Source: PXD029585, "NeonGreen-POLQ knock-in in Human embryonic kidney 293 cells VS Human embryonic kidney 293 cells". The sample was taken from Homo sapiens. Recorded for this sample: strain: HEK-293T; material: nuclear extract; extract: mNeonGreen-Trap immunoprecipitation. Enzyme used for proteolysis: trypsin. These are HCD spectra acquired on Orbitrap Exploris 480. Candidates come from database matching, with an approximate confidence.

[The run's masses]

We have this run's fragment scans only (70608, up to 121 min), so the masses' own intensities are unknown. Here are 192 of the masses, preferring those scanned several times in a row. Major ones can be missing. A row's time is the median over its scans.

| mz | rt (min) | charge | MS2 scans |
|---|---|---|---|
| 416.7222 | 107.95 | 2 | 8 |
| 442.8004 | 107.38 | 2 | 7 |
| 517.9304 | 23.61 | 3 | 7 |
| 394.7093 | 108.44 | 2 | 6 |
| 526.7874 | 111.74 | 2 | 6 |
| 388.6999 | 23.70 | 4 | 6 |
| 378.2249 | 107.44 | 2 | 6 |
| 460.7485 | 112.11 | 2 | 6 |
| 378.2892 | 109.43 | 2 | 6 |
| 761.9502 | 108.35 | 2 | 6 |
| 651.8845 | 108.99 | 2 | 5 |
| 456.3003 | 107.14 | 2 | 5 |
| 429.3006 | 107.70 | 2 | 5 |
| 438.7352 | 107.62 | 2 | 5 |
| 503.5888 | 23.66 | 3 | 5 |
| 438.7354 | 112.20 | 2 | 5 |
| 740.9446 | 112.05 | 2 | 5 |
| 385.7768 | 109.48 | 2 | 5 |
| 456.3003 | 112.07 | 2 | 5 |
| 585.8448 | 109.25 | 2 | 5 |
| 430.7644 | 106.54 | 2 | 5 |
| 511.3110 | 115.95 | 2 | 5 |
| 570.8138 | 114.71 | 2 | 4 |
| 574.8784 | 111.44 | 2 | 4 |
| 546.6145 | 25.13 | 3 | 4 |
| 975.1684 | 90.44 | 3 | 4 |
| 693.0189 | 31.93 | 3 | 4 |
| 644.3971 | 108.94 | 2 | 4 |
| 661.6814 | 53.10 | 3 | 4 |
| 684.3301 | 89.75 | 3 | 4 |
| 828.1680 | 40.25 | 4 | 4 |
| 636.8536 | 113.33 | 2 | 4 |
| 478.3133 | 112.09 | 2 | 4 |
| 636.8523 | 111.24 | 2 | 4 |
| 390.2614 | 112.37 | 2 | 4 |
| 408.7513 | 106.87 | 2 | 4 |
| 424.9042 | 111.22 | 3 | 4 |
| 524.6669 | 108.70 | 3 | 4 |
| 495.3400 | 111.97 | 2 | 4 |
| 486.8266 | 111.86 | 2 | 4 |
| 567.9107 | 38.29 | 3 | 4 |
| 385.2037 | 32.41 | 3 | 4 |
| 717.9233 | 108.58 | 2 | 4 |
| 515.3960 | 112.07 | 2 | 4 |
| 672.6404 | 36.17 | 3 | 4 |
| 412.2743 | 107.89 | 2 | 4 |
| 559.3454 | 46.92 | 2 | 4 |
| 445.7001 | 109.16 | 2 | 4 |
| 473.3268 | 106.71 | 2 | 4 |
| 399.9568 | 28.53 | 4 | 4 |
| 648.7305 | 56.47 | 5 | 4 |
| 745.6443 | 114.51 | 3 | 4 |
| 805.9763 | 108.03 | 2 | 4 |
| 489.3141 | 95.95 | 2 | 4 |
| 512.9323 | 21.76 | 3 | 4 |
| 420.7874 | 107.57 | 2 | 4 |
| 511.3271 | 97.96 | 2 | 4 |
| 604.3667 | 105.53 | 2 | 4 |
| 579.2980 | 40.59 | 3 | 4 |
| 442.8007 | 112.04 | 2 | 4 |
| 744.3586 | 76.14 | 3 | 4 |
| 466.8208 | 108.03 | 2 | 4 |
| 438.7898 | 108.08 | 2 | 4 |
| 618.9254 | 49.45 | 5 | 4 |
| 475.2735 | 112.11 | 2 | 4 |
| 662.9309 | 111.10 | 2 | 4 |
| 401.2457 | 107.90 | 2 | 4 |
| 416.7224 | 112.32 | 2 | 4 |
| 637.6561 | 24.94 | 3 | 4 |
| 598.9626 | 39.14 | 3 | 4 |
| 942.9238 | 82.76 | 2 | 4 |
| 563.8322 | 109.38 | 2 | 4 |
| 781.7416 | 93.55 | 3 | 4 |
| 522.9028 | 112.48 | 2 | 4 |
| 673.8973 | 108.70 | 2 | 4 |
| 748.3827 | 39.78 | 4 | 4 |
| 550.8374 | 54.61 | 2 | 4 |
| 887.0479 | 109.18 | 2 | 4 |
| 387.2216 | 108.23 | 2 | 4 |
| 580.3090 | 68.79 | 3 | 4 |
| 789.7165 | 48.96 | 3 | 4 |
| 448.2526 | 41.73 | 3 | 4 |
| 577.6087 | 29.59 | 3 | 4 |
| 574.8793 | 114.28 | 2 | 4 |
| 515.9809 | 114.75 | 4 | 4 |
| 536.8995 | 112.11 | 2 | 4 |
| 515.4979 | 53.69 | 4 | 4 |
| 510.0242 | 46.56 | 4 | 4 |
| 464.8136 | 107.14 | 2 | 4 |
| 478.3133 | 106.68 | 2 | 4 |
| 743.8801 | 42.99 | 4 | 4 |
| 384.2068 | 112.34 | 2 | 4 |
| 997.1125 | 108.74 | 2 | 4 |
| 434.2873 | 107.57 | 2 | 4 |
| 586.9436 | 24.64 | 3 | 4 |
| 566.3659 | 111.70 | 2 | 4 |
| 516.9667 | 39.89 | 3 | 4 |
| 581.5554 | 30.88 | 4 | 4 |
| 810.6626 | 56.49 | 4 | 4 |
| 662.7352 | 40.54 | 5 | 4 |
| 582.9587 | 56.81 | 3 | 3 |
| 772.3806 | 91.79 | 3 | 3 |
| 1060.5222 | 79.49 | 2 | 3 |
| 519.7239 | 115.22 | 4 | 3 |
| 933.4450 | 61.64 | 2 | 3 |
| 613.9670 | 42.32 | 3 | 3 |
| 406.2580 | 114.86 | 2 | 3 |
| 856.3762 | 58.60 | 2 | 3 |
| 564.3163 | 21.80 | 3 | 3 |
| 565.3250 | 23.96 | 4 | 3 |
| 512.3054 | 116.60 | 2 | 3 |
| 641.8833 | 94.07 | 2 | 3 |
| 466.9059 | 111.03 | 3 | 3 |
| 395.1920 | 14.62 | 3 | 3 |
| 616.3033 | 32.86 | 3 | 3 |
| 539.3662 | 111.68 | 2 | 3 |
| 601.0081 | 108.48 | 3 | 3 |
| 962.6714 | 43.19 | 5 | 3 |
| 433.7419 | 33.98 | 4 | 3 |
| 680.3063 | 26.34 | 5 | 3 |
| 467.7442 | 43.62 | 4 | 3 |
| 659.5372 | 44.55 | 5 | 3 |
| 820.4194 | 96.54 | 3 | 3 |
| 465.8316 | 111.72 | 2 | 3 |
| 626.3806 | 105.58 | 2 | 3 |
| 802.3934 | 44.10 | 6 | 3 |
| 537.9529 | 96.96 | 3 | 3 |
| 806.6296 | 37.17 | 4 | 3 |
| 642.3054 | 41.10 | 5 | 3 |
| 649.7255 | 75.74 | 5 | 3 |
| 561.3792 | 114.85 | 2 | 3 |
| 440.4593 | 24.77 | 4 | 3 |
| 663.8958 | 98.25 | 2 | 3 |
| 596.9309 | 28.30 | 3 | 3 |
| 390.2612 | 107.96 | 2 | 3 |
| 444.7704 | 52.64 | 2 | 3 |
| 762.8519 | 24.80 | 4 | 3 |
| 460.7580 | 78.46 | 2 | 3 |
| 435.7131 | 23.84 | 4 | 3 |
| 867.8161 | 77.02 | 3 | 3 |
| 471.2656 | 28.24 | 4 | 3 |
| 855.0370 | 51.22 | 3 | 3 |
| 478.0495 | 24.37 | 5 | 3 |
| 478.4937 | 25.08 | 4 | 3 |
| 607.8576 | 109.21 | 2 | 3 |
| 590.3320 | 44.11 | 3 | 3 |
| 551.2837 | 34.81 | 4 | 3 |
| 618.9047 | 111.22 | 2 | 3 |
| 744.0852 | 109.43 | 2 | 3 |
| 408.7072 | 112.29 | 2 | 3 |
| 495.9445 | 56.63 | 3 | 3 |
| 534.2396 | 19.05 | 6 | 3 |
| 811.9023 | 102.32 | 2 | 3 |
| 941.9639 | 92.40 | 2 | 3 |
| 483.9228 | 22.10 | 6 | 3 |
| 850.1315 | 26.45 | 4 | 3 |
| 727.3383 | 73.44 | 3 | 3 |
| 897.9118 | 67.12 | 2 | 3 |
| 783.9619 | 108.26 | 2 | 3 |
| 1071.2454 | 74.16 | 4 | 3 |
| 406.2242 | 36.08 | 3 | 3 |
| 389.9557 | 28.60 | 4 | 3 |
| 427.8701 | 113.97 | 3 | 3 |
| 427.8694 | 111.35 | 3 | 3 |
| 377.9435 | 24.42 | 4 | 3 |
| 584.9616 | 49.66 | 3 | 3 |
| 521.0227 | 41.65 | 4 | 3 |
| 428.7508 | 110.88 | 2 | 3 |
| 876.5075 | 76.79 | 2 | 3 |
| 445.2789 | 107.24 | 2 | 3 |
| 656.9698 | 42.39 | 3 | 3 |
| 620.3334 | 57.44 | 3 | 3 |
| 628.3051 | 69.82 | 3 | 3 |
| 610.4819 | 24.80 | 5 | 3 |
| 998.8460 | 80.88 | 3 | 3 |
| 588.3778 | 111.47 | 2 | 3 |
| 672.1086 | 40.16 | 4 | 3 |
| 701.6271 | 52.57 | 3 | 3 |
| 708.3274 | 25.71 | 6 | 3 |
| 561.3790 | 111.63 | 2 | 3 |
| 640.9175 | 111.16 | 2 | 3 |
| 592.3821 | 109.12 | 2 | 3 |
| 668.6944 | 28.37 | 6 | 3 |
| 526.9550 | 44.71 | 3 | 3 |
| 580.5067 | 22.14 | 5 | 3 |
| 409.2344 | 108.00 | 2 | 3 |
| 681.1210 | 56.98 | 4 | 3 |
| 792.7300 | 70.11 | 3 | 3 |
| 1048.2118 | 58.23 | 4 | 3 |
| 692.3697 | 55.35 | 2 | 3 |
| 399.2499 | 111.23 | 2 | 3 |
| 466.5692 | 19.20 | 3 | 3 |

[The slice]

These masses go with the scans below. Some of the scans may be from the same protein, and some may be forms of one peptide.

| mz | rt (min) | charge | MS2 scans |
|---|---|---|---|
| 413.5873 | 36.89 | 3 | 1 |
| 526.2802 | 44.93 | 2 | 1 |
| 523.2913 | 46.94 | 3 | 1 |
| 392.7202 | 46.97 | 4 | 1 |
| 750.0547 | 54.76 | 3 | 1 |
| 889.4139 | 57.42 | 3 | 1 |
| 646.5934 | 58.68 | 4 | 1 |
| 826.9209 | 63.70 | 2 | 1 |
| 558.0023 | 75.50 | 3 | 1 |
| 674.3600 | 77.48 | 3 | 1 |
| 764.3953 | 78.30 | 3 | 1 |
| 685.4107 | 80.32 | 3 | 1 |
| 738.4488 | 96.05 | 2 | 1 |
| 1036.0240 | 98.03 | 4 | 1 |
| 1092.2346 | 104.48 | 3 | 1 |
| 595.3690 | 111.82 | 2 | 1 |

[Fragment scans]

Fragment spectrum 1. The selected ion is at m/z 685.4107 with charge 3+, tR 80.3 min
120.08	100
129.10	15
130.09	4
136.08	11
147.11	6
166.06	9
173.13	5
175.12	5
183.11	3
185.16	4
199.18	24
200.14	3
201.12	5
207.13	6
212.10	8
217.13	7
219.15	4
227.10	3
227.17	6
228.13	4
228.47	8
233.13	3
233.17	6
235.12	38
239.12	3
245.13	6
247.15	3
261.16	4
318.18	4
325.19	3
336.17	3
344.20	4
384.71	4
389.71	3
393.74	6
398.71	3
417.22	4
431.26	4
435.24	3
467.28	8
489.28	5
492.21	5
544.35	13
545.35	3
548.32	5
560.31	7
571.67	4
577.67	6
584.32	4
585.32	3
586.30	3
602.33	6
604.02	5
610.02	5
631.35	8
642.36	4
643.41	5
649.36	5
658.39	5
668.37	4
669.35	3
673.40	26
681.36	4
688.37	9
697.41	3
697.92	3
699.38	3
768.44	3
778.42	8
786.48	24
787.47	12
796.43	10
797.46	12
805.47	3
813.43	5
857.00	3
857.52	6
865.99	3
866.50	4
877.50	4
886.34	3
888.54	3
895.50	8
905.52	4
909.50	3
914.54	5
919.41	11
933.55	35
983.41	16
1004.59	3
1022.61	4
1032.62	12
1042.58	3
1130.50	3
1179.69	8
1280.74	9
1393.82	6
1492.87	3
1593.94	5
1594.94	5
Annotation: y1 +K = 147.11; y4 +QLR = 544.35; y5 +E = 673.40; y6 +L = 786.48; y6 2+ = 393.74; y7 +F = 933.55; y7 2+ = 467.28; y8 +V = 1032.62; y9 +F = 1179.69; y10 +T = 1280.74; y11 +L = 1393.82; y11 2+ = 697.41; y12 +V = 1492.87; y13 +T = 1593.94; y13 2+ = 797.46; y14 2+ +H = 865.99; y14 3+ = 577.67; y15 2+ +P = 914.54; y15 3+ = 610.02; b2 +LI = 227.17; b9 = 1022.61; y1-H2O = 129.10; y1-NH3 = 130.09; y3-NH3 2+ = 200.14; y14-H2O 2+ = 857.00; y15-H2O 2+ = 905.52; b8-H2O = 857.52; b9-H2O = 1004.59; a2 = 199.18; internal TV-CO = 173.13; internal TV-H2O = 183.11; internal TV = 201.12; internal PH-CO = 207.13; internal FV-CO = 219.15; internal FL-CO = 233.17; internal PH = 235.12; internal HT = 239.12; internal FV = 247.15; internal FL = 261.16; internal PHT = 336.17; internal PHTV = 435.24; internal PHTVL = 548.32; internal PHTVLT = 649.36; imm F = 120.08; y11 2+ iso1 = 697.92; y14 2+ iso1 = 866.50; y13 iso1 = 1594.94
Sequences that fit:
- LIPHTVLTFVFLEQLRK (high, 99%)
Protein: Mitochondrial dicarboxylate carrier (SLC25A10, Q9UBX3)

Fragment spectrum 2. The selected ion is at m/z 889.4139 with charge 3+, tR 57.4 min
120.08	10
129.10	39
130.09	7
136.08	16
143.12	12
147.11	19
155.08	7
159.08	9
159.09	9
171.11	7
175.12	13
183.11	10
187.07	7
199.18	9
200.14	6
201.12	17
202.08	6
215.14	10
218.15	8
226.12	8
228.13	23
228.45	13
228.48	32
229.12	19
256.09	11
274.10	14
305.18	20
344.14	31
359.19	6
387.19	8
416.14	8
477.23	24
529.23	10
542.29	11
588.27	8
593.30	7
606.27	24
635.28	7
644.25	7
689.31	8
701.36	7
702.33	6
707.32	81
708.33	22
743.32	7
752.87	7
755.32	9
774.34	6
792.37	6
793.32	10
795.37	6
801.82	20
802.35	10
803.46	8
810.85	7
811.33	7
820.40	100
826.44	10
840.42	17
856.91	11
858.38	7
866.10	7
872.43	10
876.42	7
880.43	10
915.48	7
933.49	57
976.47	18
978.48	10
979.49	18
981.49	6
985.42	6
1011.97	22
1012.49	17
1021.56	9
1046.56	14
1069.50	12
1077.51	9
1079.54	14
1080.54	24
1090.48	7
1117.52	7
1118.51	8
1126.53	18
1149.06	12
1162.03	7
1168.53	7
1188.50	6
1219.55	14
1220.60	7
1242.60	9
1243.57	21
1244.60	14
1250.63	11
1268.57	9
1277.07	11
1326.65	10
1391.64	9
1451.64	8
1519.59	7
Annotation: y1 +K = 147.11; y2 +A = 218.15; y3 +S = 305.18; y5 +GD = 477.23; y6 +E = 606.27; y7 +T = 707.32; y8 +L = 820.40; y9 +I = 933.49; y10 +L = 1046.56; y12 +CT = 1250.63; y19 2+ = 976.47; y21 2+ +DA = 1069.50; y22 2+ +N = 1126.53; y23 2+ +A = 1162.03; y24 2+ +D = 1219.55; y25 2+ +D = 1277.07; b2 +LD = 229.12; b3 +D = 344.14; b5 +AN = 529.23; b6 +D = 644.25; b10 = 985.42; b15 = 1519.59; y1-H2O = 129.10; y1-NH3 = 130.09; y2-H2O = 200.14; y6-H2O = 588.27; y7-H2O = 689.31; y9-H2O = 915.48; y22-H2O 2+ = 1117.52; y25-NH3 2+ = 1268.57; b9-H2O = 811.33; b13-H2O 2+ = 635.28; b16-H2O 2+ = 801.82; a2 = 201.12; internal DA = 187.07; internal NS = 202.08; internal TL = 215.14; internal DDAN = 416.14
Sequences that fit:
- LDDANDAGGRNSTECTLILTEGDSAK (high, 99%)
Protein: DNA topoisomerase 2-alpha (TOP2A, P11388)
Probably co-isolated: GTDIM(+15.99)YTGTLDCWRK, charge 2, m/z 888.41; its peaks: b2 = 159.08; b3 = 274.10; b4 = 387.19; y8 = 978.48; y9 = 1079.54; y10 = 1242.60

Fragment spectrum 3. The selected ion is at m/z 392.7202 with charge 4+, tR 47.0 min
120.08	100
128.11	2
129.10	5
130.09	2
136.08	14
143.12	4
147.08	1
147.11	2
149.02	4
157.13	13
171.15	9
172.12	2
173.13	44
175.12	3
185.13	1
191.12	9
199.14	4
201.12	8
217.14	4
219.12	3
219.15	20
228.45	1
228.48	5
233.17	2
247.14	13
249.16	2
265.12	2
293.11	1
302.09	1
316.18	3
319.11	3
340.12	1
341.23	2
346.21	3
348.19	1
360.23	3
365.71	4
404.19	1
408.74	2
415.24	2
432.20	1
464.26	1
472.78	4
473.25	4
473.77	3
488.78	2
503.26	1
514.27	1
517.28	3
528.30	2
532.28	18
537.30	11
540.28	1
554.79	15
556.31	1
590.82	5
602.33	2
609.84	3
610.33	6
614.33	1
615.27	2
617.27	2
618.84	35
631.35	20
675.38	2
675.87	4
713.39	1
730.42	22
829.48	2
Annotation: y1 +K = 147.11; y8 2+ = 472.78; y9 2+ +E = 537.30; y10 2+ +Y = 618.84; y11 2+ +I = 675.38; b2 +FA = 219.12; b11 2+ = 675.87; y1-H2O = 129.10; y1-NH3 = 130.09; y2-NH3 = 201.12; y8-NH3 2+ = 464.26; y9-H2O 2+ = 528.30; y10-H2O 2+ = 609.84; y10-NH3 2+ = 610.33; a2 = 191.12; internal AI-CO = 157.13; internal AI = 185.13; internal YE-CO = 265.12; internal YE = 293.11; imm F = 120.08; imm Y = 136.08
Sequences that fit:
- FAIYETVRDRVAK (high, 99%)
Protein: Mitochondrial dicarboxylate carrier (SLC25A10, Q9UBX3)
Probably co-isolated: SLFVVVGDRGK, charge 3, m/z 392.90; its peaks: b3 = 348.19; y3 = 360.23; y5 = 532.28; y6 = 631.35; y7 = 730.42

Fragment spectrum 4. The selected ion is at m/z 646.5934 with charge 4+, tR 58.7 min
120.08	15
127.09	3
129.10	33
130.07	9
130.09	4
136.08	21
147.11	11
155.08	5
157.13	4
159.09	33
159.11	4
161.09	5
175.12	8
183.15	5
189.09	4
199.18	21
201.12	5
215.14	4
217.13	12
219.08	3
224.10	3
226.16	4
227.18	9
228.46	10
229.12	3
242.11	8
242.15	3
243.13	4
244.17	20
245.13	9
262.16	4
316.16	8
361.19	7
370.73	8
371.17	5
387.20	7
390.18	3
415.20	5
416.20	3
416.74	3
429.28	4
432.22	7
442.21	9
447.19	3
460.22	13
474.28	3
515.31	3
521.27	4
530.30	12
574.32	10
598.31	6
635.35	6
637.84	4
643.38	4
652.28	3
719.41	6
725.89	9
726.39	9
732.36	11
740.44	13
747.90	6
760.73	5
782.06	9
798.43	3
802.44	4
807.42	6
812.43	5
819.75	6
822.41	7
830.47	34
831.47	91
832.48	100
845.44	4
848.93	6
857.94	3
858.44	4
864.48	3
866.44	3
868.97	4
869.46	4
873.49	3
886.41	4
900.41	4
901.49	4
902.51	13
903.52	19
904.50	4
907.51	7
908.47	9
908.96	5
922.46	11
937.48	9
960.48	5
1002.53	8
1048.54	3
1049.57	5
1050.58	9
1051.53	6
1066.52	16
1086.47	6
Annotation: y1 +R = 175.12; y5 = 530.30; y15 2+ = 858.44; b13 2+ = 725.89; b14 2+ +Y = 807.42; b15 2+ +T = 857.94; b16 2+ +E = 922.46; b2-NH3 2+ = 127.09; b15-H2O 2+ = 848.93; imm Y = 136.08; b13 2+ iso1 = 726.39
Sequences that fit:
- LRLEEVGAERAPEYTEPLGGLQR (fairly high, 90%)
Protein: Breast cancer metastasis-suppressor 1 (BRMS1, Q9HCU9)

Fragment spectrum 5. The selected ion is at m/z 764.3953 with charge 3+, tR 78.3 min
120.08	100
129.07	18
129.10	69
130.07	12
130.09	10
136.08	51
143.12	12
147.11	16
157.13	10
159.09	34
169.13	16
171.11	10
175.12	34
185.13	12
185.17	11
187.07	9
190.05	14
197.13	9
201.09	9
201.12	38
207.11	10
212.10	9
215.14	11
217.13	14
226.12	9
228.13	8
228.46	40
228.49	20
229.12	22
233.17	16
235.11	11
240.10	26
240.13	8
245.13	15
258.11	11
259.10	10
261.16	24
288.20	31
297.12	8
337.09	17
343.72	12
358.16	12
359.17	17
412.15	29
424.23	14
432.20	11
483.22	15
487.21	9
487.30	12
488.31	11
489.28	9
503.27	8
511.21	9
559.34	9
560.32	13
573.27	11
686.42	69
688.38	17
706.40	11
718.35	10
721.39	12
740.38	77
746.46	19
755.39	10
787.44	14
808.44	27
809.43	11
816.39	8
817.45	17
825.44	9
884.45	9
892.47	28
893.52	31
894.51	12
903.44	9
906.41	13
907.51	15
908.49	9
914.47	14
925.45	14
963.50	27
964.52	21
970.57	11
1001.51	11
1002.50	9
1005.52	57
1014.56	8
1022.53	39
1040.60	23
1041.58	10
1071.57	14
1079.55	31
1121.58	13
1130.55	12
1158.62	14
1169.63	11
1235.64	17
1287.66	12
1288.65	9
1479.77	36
Annotation: y1 +K = 147.11; y4 +PSR = 487.30; y6 +SF = 721.39; y7 +S = 808.44; y8 +V = 907.51; y9 +D = 1022.53; y10 +V = 1121.58; y11 +N = 1235.64; y13 +PF = 1479.77; y13 2+ = 740.38; y15 2+ +GI = 825.44; b2 +EQ = 258.11; y1-H2O = 129.10; y1-NH3 = 130.09; y9-NH3 = 1005.52; b2-H2O = 240.10; b3-H2O = 297.12; b4-H2O = 412.15; b5-H2O = 511.21; internal PFN = 359.17; internal PFNVD = 573.27; imm F = 120.08
Sequences that fit:
- EQGDVIGIPFNVDVSSFPSRK (high, 99%)
Protein: Zinc finger protein 33A (ZNF33A, Q06730)

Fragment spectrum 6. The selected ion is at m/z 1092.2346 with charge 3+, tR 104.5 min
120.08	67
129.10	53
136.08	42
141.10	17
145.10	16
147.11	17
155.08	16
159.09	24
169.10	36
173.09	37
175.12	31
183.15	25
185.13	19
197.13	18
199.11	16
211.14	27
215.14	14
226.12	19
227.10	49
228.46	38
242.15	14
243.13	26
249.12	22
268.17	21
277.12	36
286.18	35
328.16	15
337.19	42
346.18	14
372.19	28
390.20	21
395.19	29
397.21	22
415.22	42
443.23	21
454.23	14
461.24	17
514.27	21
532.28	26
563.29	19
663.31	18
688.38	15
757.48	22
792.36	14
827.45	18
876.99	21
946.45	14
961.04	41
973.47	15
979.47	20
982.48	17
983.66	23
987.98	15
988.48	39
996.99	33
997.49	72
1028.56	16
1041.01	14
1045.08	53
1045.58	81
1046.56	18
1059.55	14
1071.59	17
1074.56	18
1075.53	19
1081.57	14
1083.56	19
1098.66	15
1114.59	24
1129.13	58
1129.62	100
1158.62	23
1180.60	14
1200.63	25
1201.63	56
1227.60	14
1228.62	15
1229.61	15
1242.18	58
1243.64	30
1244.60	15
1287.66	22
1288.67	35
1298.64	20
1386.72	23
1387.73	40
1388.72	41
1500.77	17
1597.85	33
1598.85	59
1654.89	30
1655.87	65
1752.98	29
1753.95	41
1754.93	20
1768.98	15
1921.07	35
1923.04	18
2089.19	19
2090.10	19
Annotation: y1 +K = 147.11; y7 = 757.48; y9 +IL = 983.66; y10 +D = 1098.66; y15 = 1752.98; y15 2+ = 876.99; y17 +PA = 1921.07; y17 2+ = 961.04; y19 +PA = 2089.19; y19 2+ = 1045.08; y21 2+ +PA = 1129.13; y23 2+ +PE = 1242.18; b2 +EF = 277.12; b3 +L = 390.20; b4 +A = 461.24; b5 +A = 532.28; b6 +M = 663.31; b7 +E = 792.36; y1-H2O = 129.10; y20-H2O 2+ = 1071.59; b3-H2O = 372.19; b4-H2O = 443.23; b5-H2O = 514.27; a2 = 249.12; internal PAPA = 337.19; internal PEPAPA = 563.29; imm F = 120.08; imm W = 159.09; y19 2+ iso1 = 1045.58; y21 2+ iso1 = 1129.62
Sequences that fit:
- EFLAAMEPEPAPAPAPEEWLDILGNGLLRK (fairly high, 90%)
Protein: Peptidyl-prolyl cis-trans isomerase FKBP8 (FKBP8, Q14318)

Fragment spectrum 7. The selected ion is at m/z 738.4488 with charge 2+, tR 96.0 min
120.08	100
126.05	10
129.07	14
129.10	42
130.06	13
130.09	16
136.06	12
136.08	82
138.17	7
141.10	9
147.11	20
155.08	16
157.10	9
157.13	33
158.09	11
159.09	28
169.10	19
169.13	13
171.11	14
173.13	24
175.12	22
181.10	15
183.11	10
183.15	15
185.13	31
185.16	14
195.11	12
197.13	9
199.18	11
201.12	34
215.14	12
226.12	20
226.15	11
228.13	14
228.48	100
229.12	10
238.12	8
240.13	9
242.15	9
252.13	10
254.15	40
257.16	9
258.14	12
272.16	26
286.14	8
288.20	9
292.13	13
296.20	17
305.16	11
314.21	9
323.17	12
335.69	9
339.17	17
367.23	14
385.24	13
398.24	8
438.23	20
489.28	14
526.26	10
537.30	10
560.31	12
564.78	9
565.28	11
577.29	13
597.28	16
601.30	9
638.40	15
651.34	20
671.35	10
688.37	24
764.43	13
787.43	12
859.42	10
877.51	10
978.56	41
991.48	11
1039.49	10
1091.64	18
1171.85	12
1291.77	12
Annotation: y1 +K = 147.11; y3 +YQ = 438.23; y4 +V = 537.30; y5 +N = 651.34; y6 +L = 764.43; y7 +L = 877.51; y8 +T = 978.56; y9 +L = 1091.64; y11 +SL = 1291.77; b2 +AL = 185.13; b3 +S = 272.16; b4 +L = 385.24; y1-H2O = 129.10; y1-NH3 = 130.09; y2-H2O = 257.16; y2-NH3 = 258.14; b3-H2O = 254.15; b4-H2O = 367.23; a2 = 157.13; internal LSL-H2O = 296.20; internal LSL = 314.21; imm Y = 136.08
Sequences that fit:
- ALSLLTLLNVYQK (high, 99%)
Protein: Protein TASOR (TASOR, Q9UK61)

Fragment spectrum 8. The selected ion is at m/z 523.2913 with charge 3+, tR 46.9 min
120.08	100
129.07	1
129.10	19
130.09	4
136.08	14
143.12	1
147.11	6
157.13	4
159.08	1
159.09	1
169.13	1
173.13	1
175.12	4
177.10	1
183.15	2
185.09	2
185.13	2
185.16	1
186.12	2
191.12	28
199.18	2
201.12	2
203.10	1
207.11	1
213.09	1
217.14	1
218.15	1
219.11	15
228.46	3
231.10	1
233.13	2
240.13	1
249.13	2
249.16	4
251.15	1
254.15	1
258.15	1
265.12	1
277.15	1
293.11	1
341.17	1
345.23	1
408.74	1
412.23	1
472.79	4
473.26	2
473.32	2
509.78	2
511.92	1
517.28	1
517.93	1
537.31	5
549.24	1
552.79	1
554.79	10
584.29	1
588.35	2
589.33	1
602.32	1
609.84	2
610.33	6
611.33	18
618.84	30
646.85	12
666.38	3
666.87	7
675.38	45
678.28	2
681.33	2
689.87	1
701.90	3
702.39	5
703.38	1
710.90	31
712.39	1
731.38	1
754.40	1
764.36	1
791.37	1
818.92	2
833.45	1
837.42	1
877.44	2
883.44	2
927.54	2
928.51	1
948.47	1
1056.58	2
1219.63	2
The same neutral mass as scan 3, in a different charge state and at about the same time. Shared peaks include that scan's b2, y1, y8 2+, y9 2+, y10 2+ and y11 2+.
Annotation: y1 +K = 147.11; y2 +A = 218.15; y4 +RV = 473.32; y5 +D = 588.35; y8 2+ +TVR = 472.79; y9 2+ +E = 537.31; y10 2+ +Y = 618.84; y11 2+ +I = 675.38; y12 2+ +A = 710.90; b2 +FA = 219.11; y1-H2O = 129.10; y1-NH3 = 130.09; y2-NH3 = 201.12; y8-NH3 = 927.54; y9-NH3 = 1056.58; y10-NH3 = 1219.63; y10-H2O 2+ = 609.84; y10-NH3 2+ = 610.33; y11-H2O 2+ = 666.38; y12-H2O 2+ = 701.90; y12-NH3 2+ = 702.39; a2 = 191.12; internal AI-CO = 157.13; internal AI = 185.13; internal ET-CO = 203.10; internal ET-H2O = 213.09; internal ET = 231.10; internal IY-CO = 249.16; internal YE-CO = 265.12; internal IY = 277.15; internal YE = 293.11; imm F = 120.08; imm Y = 136.08
Sequences that fit:
- FAIYETVRDRVAK (high, 99%)
Protein: Mitochondrial dicarboxylate carrier (SLC25A10, Q9UBX3)

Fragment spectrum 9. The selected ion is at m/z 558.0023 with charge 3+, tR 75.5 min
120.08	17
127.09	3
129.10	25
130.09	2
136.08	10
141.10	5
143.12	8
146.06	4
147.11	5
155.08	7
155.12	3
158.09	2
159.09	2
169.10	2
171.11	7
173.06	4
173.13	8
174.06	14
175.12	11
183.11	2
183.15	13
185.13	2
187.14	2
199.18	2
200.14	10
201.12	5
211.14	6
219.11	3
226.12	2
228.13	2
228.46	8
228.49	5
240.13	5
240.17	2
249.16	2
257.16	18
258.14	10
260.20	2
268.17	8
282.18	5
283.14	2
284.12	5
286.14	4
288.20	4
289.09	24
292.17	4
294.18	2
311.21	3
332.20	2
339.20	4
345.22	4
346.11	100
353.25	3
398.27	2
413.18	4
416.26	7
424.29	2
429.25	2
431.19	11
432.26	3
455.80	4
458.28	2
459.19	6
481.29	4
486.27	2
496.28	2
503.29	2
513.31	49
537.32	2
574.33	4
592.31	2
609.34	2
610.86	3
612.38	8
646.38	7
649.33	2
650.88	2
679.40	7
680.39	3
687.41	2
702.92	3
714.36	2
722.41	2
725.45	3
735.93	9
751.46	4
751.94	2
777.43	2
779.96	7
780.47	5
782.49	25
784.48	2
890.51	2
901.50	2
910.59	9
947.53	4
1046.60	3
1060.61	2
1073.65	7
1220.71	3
Annotation: y1 +R = 175.12; y2 +I = 288.20; y3 +G = 345.22; y4 +A = 416.26; y5 +P = 513.31; y5 2+ = 257.16; y6 +V = 612.38; y8 +GL = 782.49; y9 +K = 910.59; y9 2+ = 455.80; y10 +Y = 1073.65; y10 2+ = 537.32; y11 +F = 1220.71; y11 2+ = 610.86; y12 2+ +A = 646.38; y13 2+ +L = 702.92; y14 2+ +P = 751.46; y15 2+ +G = 779.96; b2 +LG = 171.11; b3 +P = 268.17; b8 = 890.51; b9 +G = 947.53; b10 +L = 1060.61; y1-NH3 = 158.09; y5-NH3 = 496.28; a2 = 143.12; a3 = 240.17; internal PAG = 226.12; internal PLA = 282.18; internal LAF = 332.20; internal GPLA = 339.20; internal KGLV = 398.27; internal PLAF = 429.25; internal PLAFY = 592.31; imm F = 120.08; imm Y = 136.08
Sequences that fit:
- LGPLAFYKGLVPAGIR (high, 99%)
Protein: Mitochondrial dicarboxylate carrier (SLC25A10, Q9UBX3)

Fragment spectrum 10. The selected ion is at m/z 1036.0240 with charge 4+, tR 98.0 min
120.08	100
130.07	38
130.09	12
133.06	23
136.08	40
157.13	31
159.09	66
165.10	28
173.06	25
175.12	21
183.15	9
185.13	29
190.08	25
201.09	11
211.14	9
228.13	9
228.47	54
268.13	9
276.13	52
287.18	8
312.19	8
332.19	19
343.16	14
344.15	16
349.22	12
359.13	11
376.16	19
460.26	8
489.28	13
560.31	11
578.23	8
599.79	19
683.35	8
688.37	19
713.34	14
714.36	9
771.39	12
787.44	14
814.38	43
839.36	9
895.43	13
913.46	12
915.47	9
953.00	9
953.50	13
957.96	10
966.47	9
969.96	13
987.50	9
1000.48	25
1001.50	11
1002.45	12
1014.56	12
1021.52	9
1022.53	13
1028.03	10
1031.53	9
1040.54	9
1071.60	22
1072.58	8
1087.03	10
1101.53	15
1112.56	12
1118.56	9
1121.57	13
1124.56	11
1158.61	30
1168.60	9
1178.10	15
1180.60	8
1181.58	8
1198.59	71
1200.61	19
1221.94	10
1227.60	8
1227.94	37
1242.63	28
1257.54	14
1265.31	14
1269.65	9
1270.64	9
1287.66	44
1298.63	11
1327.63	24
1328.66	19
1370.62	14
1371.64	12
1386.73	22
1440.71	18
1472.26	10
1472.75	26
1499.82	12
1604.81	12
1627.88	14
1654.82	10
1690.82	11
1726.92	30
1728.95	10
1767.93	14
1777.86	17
Annotation: y1 +R = 175.12; y5 = 713.34; y6 +T = 814.38; y7 +V = 913.46; y8 +S = 1000.48; y9 +T = 1101.53; y10 +P = 1198.59; y10 2+ = 599.79; y11 +E = 1327.63; y12 +L = 1440.71; y14 +SY = 1690.82; y15 +S = 1777.86; y16 2+ +H = 957.96; y18 3+ +IL = 714.36; y32 3+ = 1227.94; y33 3+ +Q = 1270.64; b2 +AL = 185.13; b3 +F = 332.19; b4 +Q = 460.26; b23 2+ = 1269.65; b26 2+ +YLE = 1472.26; b32 3+ = 1181.58; y7-H2O = 895.43; y20-H2O 2+ = 1168.60; a2 = 157.13; p-H2O 4+ = 1031.53; internal PLT = 312.19; internal TPGS = 343.16; internal NFN = 376.16; imm F = 120.08; imm Y = 136.08; b26 2+ iso1 = 1472.75
Sequences that fit:
- ALFQPLTPGSREFEDVVNILHSSYLEPTSVTNFNYR (high, 99%)
Protein: Protein TASOR (TASOR, Q9UK61)

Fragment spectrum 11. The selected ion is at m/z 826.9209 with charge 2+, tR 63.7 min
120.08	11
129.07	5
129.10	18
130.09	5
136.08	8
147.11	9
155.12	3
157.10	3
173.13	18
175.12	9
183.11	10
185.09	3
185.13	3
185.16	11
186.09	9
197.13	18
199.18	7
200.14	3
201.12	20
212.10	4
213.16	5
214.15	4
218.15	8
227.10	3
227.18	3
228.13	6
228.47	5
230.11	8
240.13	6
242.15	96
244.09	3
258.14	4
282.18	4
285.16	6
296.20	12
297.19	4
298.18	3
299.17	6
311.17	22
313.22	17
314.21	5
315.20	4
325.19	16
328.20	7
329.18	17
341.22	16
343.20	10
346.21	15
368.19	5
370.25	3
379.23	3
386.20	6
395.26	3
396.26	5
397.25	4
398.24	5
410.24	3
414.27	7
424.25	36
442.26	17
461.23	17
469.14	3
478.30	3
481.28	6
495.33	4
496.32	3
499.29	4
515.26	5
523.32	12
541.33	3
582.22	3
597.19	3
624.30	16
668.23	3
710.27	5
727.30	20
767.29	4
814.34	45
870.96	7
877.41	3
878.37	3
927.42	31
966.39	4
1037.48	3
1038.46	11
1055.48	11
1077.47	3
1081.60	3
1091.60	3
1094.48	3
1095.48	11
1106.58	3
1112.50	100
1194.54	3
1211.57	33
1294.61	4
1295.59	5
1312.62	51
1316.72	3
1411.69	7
Annotation: y1 +K = 147.11; y2 +A = 218.15; y3 +Q = 346.21; y4 +D = 461.23; y5 +Y = 624.30; y6 +C = 727.30; y7 +S = 814.34; y8 +L = 927.42; y9 +Q = 1055.48; y10 +G = 1112.50; y11 +V = 1211.57; y12 +T = 1312.62; y13 +V = 1411.69; b2 +GA = 129.07; b3 +L = 242.15; b4 +V = 341.22; b5 +T = 442.26; b6 +V = 541.33; y1-H2O = 129.10; y1-NH3 = 130.09; y2-H2O = 200.14; y2-NH3 = 201.12; y3-H2O = 328.20; y3-NH3 = 329.18; y6-NH3 = 710.27; y9-H2O = 1037.48; y9-NH3 = 1038.46; y10-H2O = 1094.48; y10-NH3 = 1095.48; y11-NH3 = 1194.54; y12-H2O = 1294.61; y12-NH3 = 1295.59; b5-H2O = 424.25; b6-H2O = 523.32; a3 = 214.15; a4 = 313.22; a5 = 414.27; internal VG = 157.10; internal AL = 185.13; internal LV-CO = 185.16; internal GQ = 186.09; internal LV = 213.16; internal TVG-H2O = 240.13; internal DQ = 244.09; internal TVG = 258.14; internal VGQ = 285.16; internal GQL = 299.17; internal TVGQ = 386.20; internal SCYD = 469.14; imm Y = 136.08
Sequences that fit:
- GALVTVGQLSCYDQAK (high, 99%)
Protein: Mitochondrial dicarboxylate carrier (SLC25A10, Q9UBX3)

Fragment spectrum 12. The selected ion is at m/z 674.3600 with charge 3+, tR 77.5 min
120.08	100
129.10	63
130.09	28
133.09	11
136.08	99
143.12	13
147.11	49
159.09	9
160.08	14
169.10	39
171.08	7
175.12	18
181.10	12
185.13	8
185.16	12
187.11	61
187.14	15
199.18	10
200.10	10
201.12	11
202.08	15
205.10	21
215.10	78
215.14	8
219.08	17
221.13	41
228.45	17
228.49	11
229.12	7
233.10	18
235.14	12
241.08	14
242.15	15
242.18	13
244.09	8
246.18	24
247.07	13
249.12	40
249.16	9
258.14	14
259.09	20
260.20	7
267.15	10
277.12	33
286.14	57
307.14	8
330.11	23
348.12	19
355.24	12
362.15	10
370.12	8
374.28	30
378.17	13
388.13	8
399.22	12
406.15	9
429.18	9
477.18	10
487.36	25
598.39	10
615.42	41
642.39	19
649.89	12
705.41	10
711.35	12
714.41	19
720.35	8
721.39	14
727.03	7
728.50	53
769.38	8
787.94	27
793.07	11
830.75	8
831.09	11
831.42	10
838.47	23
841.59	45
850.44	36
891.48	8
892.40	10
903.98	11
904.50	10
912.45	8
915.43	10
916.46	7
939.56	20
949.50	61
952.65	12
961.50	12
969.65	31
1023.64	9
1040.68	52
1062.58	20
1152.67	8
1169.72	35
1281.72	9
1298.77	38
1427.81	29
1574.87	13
Annotation: y1 +K = 147.11; y2 +V = 246.18; y3 +K = 374.28; y4 +L = 487.36; y5 +Q = 615.42; y6 +L = 728.50; y7 +L = 841.59; y8 +Q = 969.65; y9 +A = 1040.68; y10 +E = 1169.72; y11 +E = 1298.77; y11 2+ = 649.89; y12 +E = 1427.81; y12 2+ = 714.41; y13 +F = 1574.87; y13 2+ = 787.94; y14 2+ +T = 838.47; y15 2+ +M = 903.98; y16 2+ +D = 961.50; b2 +VD = 215.10; y1-H2O = 129.10; y1-NH3 = 130.09; y5-NH3 = 598.39; y12-H2O 2+ = 705.41; b4-H2O = 429.18; a2 = 187.11; internal AQ = 200.10; internal MT-CO = 205.10; internal DM-CO = 219.08; internal TF-CO = 221.13; internal MT = 233.10; internal EE-H2O = 241.08; internal QL = 242.15; internal LK = 242.18; internal DM = 247.07; internal TF = 249.12; internal EE = 259.09; internal FE = 277.12; internal DMT-H2O = 330.11; internal DMT = 348.12; internal QLL = 355.24; internal EEE-H2O = 370.12; internal TFE = 378.17; internal EEE = 388.13; imm F = 120.08
Sequences that fit:
- VDMTFEEEAQLLQLKVK (high, 99%)
Protein: Peptidyl-prolyl cis-trans isomerase FKBP8 (FKBP8, Q14318)

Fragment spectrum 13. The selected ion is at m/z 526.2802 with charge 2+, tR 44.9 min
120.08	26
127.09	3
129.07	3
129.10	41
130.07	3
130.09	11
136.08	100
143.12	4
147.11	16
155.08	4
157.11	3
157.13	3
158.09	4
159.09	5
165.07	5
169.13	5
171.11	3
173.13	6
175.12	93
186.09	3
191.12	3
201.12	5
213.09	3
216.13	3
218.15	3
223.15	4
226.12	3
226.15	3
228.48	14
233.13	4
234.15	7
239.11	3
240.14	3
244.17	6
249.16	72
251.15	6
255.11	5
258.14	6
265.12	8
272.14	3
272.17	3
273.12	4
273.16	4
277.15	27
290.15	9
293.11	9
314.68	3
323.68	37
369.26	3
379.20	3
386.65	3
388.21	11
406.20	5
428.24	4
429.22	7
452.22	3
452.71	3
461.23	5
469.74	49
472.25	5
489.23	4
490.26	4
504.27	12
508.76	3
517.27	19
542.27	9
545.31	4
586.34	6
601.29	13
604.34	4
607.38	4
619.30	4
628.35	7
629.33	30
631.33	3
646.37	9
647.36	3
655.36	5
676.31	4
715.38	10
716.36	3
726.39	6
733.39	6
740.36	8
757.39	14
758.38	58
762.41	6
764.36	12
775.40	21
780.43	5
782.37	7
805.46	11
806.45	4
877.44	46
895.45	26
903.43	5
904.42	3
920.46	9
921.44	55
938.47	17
Annotation: y1 +R = 175.12; y2 +D = 290.15; y4 +VR = 545.31; y4 2+ = 273.16; y5 +T = 646.37; y5 2+ = 323.68; y6 +E = 775.40; y6 2+ = 388.21; y7 +Y = 938.47; y7 2+ = 469.74; b2 +IY = 277.15; b3 +E = 406.20; b6 +TVR = 762.41; b7 +D = 877.44; y1-H2O = 157.11; y1-NH3 = 158.09; y2-H2O = 272.14; y2-NH3 = 273.12; y3-H2O = 428.24; y3-NH3 = 429.22; y5-H2O = 628.35; y5-NH3 = 629.33; y5-H2O 2+ = 314.68; y6-H2O = 757.39; y6-NH3 = 758.38; y6-H2O 2+ = 379.20; y7-H2O = 920.46; y7-NH3 = 921.44; y7-NH3 2+ = 461.23; b4-H2O = 489.23; a2 = 249.16; p-H2O 2+ = 517.27; internal TV-CO = 173.13; internal TV = 201.12; internal YE-CO = 265.12; internal YE = 293.11; internal TVRD = 472.25; imm Y = 136.08
Sequences that fit:
- IYETVRDR (high, 99%)
Protein: Mitochondrial dicarboxylate carrier (SLC25A10, Q9UBX3)

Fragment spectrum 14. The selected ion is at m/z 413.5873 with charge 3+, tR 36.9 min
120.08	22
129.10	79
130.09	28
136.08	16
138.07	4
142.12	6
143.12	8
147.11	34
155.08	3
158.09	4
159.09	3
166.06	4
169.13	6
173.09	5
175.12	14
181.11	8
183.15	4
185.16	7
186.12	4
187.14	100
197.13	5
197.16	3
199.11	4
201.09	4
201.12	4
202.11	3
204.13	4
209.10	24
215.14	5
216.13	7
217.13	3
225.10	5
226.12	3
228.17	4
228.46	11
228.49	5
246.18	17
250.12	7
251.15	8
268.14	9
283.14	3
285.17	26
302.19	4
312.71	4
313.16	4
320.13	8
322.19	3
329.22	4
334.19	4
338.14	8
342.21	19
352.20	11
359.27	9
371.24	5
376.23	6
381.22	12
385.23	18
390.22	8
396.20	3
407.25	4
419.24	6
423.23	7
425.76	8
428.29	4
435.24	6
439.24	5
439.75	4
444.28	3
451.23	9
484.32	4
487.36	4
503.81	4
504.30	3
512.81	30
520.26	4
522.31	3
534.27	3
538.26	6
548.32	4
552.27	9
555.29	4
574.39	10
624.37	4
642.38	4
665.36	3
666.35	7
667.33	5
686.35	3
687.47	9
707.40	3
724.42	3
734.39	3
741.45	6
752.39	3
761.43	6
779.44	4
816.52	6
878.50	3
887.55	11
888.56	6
Annotation: y1 +K = 147.11; y2 +V = 246.18; y3 +L = 359.27; y4 +K = 487.36; y5 +S = 574.39; y6 +L = 687.47; y7 +E = 816.52; y8 +A = 887.55; y8 2+ = 444.28; y9 2+ +H = 512.81; y9 3+ = 342.21; b2 +TI = 215.14; b3 +H = 352.20; b4 +A = 423.23; b5 +E = 552.27; b6 +L = 665.36; b7 +S = 752.39; y1-H2O = 129.10; y1-NH3 = 130.09; y2-H2O = 228.17; y9-H2O 2+ = 503.81; y9-NH3 2+ = 504.30; b2-H2O = 197.13; b3-H2O = 334.19; b5-H2O = 534.27; b7-H2O = 734.39; a2 = 187.14; internal HAE-H2O = 320.13; internal IHA = 322.19; internal LSK = 329.22; internal HAE = 338.14; internal SKLV = 428.29; internal IHAE = 451.23
Sequences that fit:
- TIHAELSKLVK (high, 99%)
Protein: Peptidyl-prolyl cis-trans isomerase FKBP8 (FKBP8, Q14318)

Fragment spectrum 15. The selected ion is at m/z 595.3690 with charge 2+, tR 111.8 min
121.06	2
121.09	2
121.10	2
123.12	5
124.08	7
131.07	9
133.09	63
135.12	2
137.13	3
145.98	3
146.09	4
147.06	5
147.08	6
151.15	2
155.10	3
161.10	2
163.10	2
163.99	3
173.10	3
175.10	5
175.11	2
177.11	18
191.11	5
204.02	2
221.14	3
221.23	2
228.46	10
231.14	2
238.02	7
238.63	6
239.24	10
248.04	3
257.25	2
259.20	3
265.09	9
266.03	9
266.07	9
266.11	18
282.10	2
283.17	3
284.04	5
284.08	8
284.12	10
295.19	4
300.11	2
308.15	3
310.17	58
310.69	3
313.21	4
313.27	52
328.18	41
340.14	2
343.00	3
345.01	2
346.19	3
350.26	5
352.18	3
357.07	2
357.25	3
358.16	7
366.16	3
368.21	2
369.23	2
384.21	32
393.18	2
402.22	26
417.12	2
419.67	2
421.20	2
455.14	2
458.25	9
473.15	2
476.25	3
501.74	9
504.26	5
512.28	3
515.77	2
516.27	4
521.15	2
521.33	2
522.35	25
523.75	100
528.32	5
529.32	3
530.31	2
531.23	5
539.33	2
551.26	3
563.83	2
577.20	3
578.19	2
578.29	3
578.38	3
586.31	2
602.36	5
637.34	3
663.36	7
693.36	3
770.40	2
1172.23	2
Annotation: nothing assigned
Sequences that fit: not identified

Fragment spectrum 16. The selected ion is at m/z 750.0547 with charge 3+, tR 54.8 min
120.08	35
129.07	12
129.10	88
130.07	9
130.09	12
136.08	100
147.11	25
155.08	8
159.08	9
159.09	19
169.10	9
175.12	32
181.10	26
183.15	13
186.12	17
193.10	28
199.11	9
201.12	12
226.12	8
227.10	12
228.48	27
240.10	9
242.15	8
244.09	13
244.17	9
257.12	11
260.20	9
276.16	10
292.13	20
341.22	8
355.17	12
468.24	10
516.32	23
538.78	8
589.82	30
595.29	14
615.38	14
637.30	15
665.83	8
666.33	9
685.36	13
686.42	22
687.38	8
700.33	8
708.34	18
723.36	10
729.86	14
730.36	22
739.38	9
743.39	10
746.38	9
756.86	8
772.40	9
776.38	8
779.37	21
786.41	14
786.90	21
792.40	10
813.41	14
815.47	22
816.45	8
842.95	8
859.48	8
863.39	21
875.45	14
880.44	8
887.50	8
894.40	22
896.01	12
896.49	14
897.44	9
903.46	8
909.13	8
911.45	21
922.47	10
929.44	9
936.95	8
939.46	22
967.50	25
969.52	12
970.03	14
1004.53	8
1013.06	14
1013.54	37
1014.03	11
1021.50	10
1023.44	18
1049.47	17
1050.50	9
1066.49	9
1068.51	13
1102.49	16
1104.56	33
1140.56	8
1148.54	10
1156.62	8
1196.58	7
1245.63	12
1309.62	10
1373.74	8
Annotation: y1 +K = 147.11; y2 +L = 260.20; y5 +GAQ = 516.32; y6 +V = 615.38; y7 +A = 686.42; y8 +E = 815.47; y12 = 1245.63; y13 +K = 1373.74; y13 2+ = 687.38; b2 +YQ = 292.13; y1-H2O = 129.10; y1-NH3 = 130.09; b12-H2O 2+ = 708.34; imm Y = 136.08
Sequences that fit:
- YQQDQIVKEDSVEAVGAQLK (fairly high, 90%)
Protein: Phosphatidylinositol 3-kinase regulatory subunit beta (PIK3R2, O00459)
Probably co-isolated: VSREDFEWVYTDQPHADR, charge 3, m/z 750.68; its peaks: y1 = 175.12; y6 = 723.36; b7 = 863.39; b8 = 1049.47; y9 = 1102.49; b9 = 1148.54

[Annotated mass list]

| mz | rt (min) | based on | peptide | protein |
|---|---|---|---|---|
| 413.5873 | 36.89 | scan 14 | TIHAELSKLVK | FKBP8 |
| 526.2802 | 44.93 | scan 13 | IYETVRDR | SLC25A10 |
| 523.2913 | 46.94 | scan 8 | FAIYETVRDRVAK | SLC25A10 |
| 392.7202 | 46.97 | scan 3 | FAIYETVRDRVAK | SLC25A10 |
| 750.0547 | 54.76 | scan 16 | YQQDQIVKEDSVEAVGAQLK | PIK3R2 |
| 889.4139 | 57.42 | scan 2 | LDDANDAGGRNSTECTLILTEGDSAK | TOP2A |
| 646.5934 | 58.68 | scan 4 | LRLEEVGAERAPEYTEPLGGLQR | BRMS1 |
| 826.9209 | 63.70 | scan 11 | GALVTVGQLSCYDQAK | SLC25A10 |
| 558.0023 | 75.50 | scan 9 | LGPLAFYKGLVPAGIR | SLC25A10 |
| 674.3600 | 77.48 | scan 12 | VDMTFEEEAQLLQLKVK | FKBP8 |
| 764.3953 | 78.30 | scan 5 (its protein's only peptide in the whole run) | EQGDVIGIPFNVDVSSFPSRK | ZNF33A (rests on one peptide) |
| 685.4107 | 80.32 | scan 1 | LIPHTVLTFVFLEQLRK | SLC25A10 |
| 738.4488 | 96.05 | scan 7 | ALSLLTLLNVYQK | TASOR |
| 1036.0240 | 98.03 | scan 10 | ALFQPLTPGSREFEDVVNILHSSYLEPTSVTNFNYR | TASOR |
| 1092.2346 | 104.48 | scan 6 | EFLAAMEPEPAPAPAPEEWLDILGNGLLRK | FKBP8 |
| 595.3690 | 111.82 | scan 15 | unknown | - |

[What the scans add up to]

- Scans 1, 3, 8, 9, 11 and 13: 5 peptides of Mitochondrial dicarboxylate carrier (SLC25A10, Q9UBX3). These scans cover residues 79-91, 171-186 and 247-279 of its 287 residues.
- Scans 6, 12 and 14: 3 peptides of Peptidyl-prolyl cis-trans isomerase FKBP8 (FKBP8, Q14318). These scans cover residues 75-104, 257-273 and 341-351 of its 412 residues.
- Scans 7 and 10: 2 peptides of Protein TASOR (TASOR, Q9UK61). These scans cover residues 111-146 and 1385-1397 of its 1670 residues.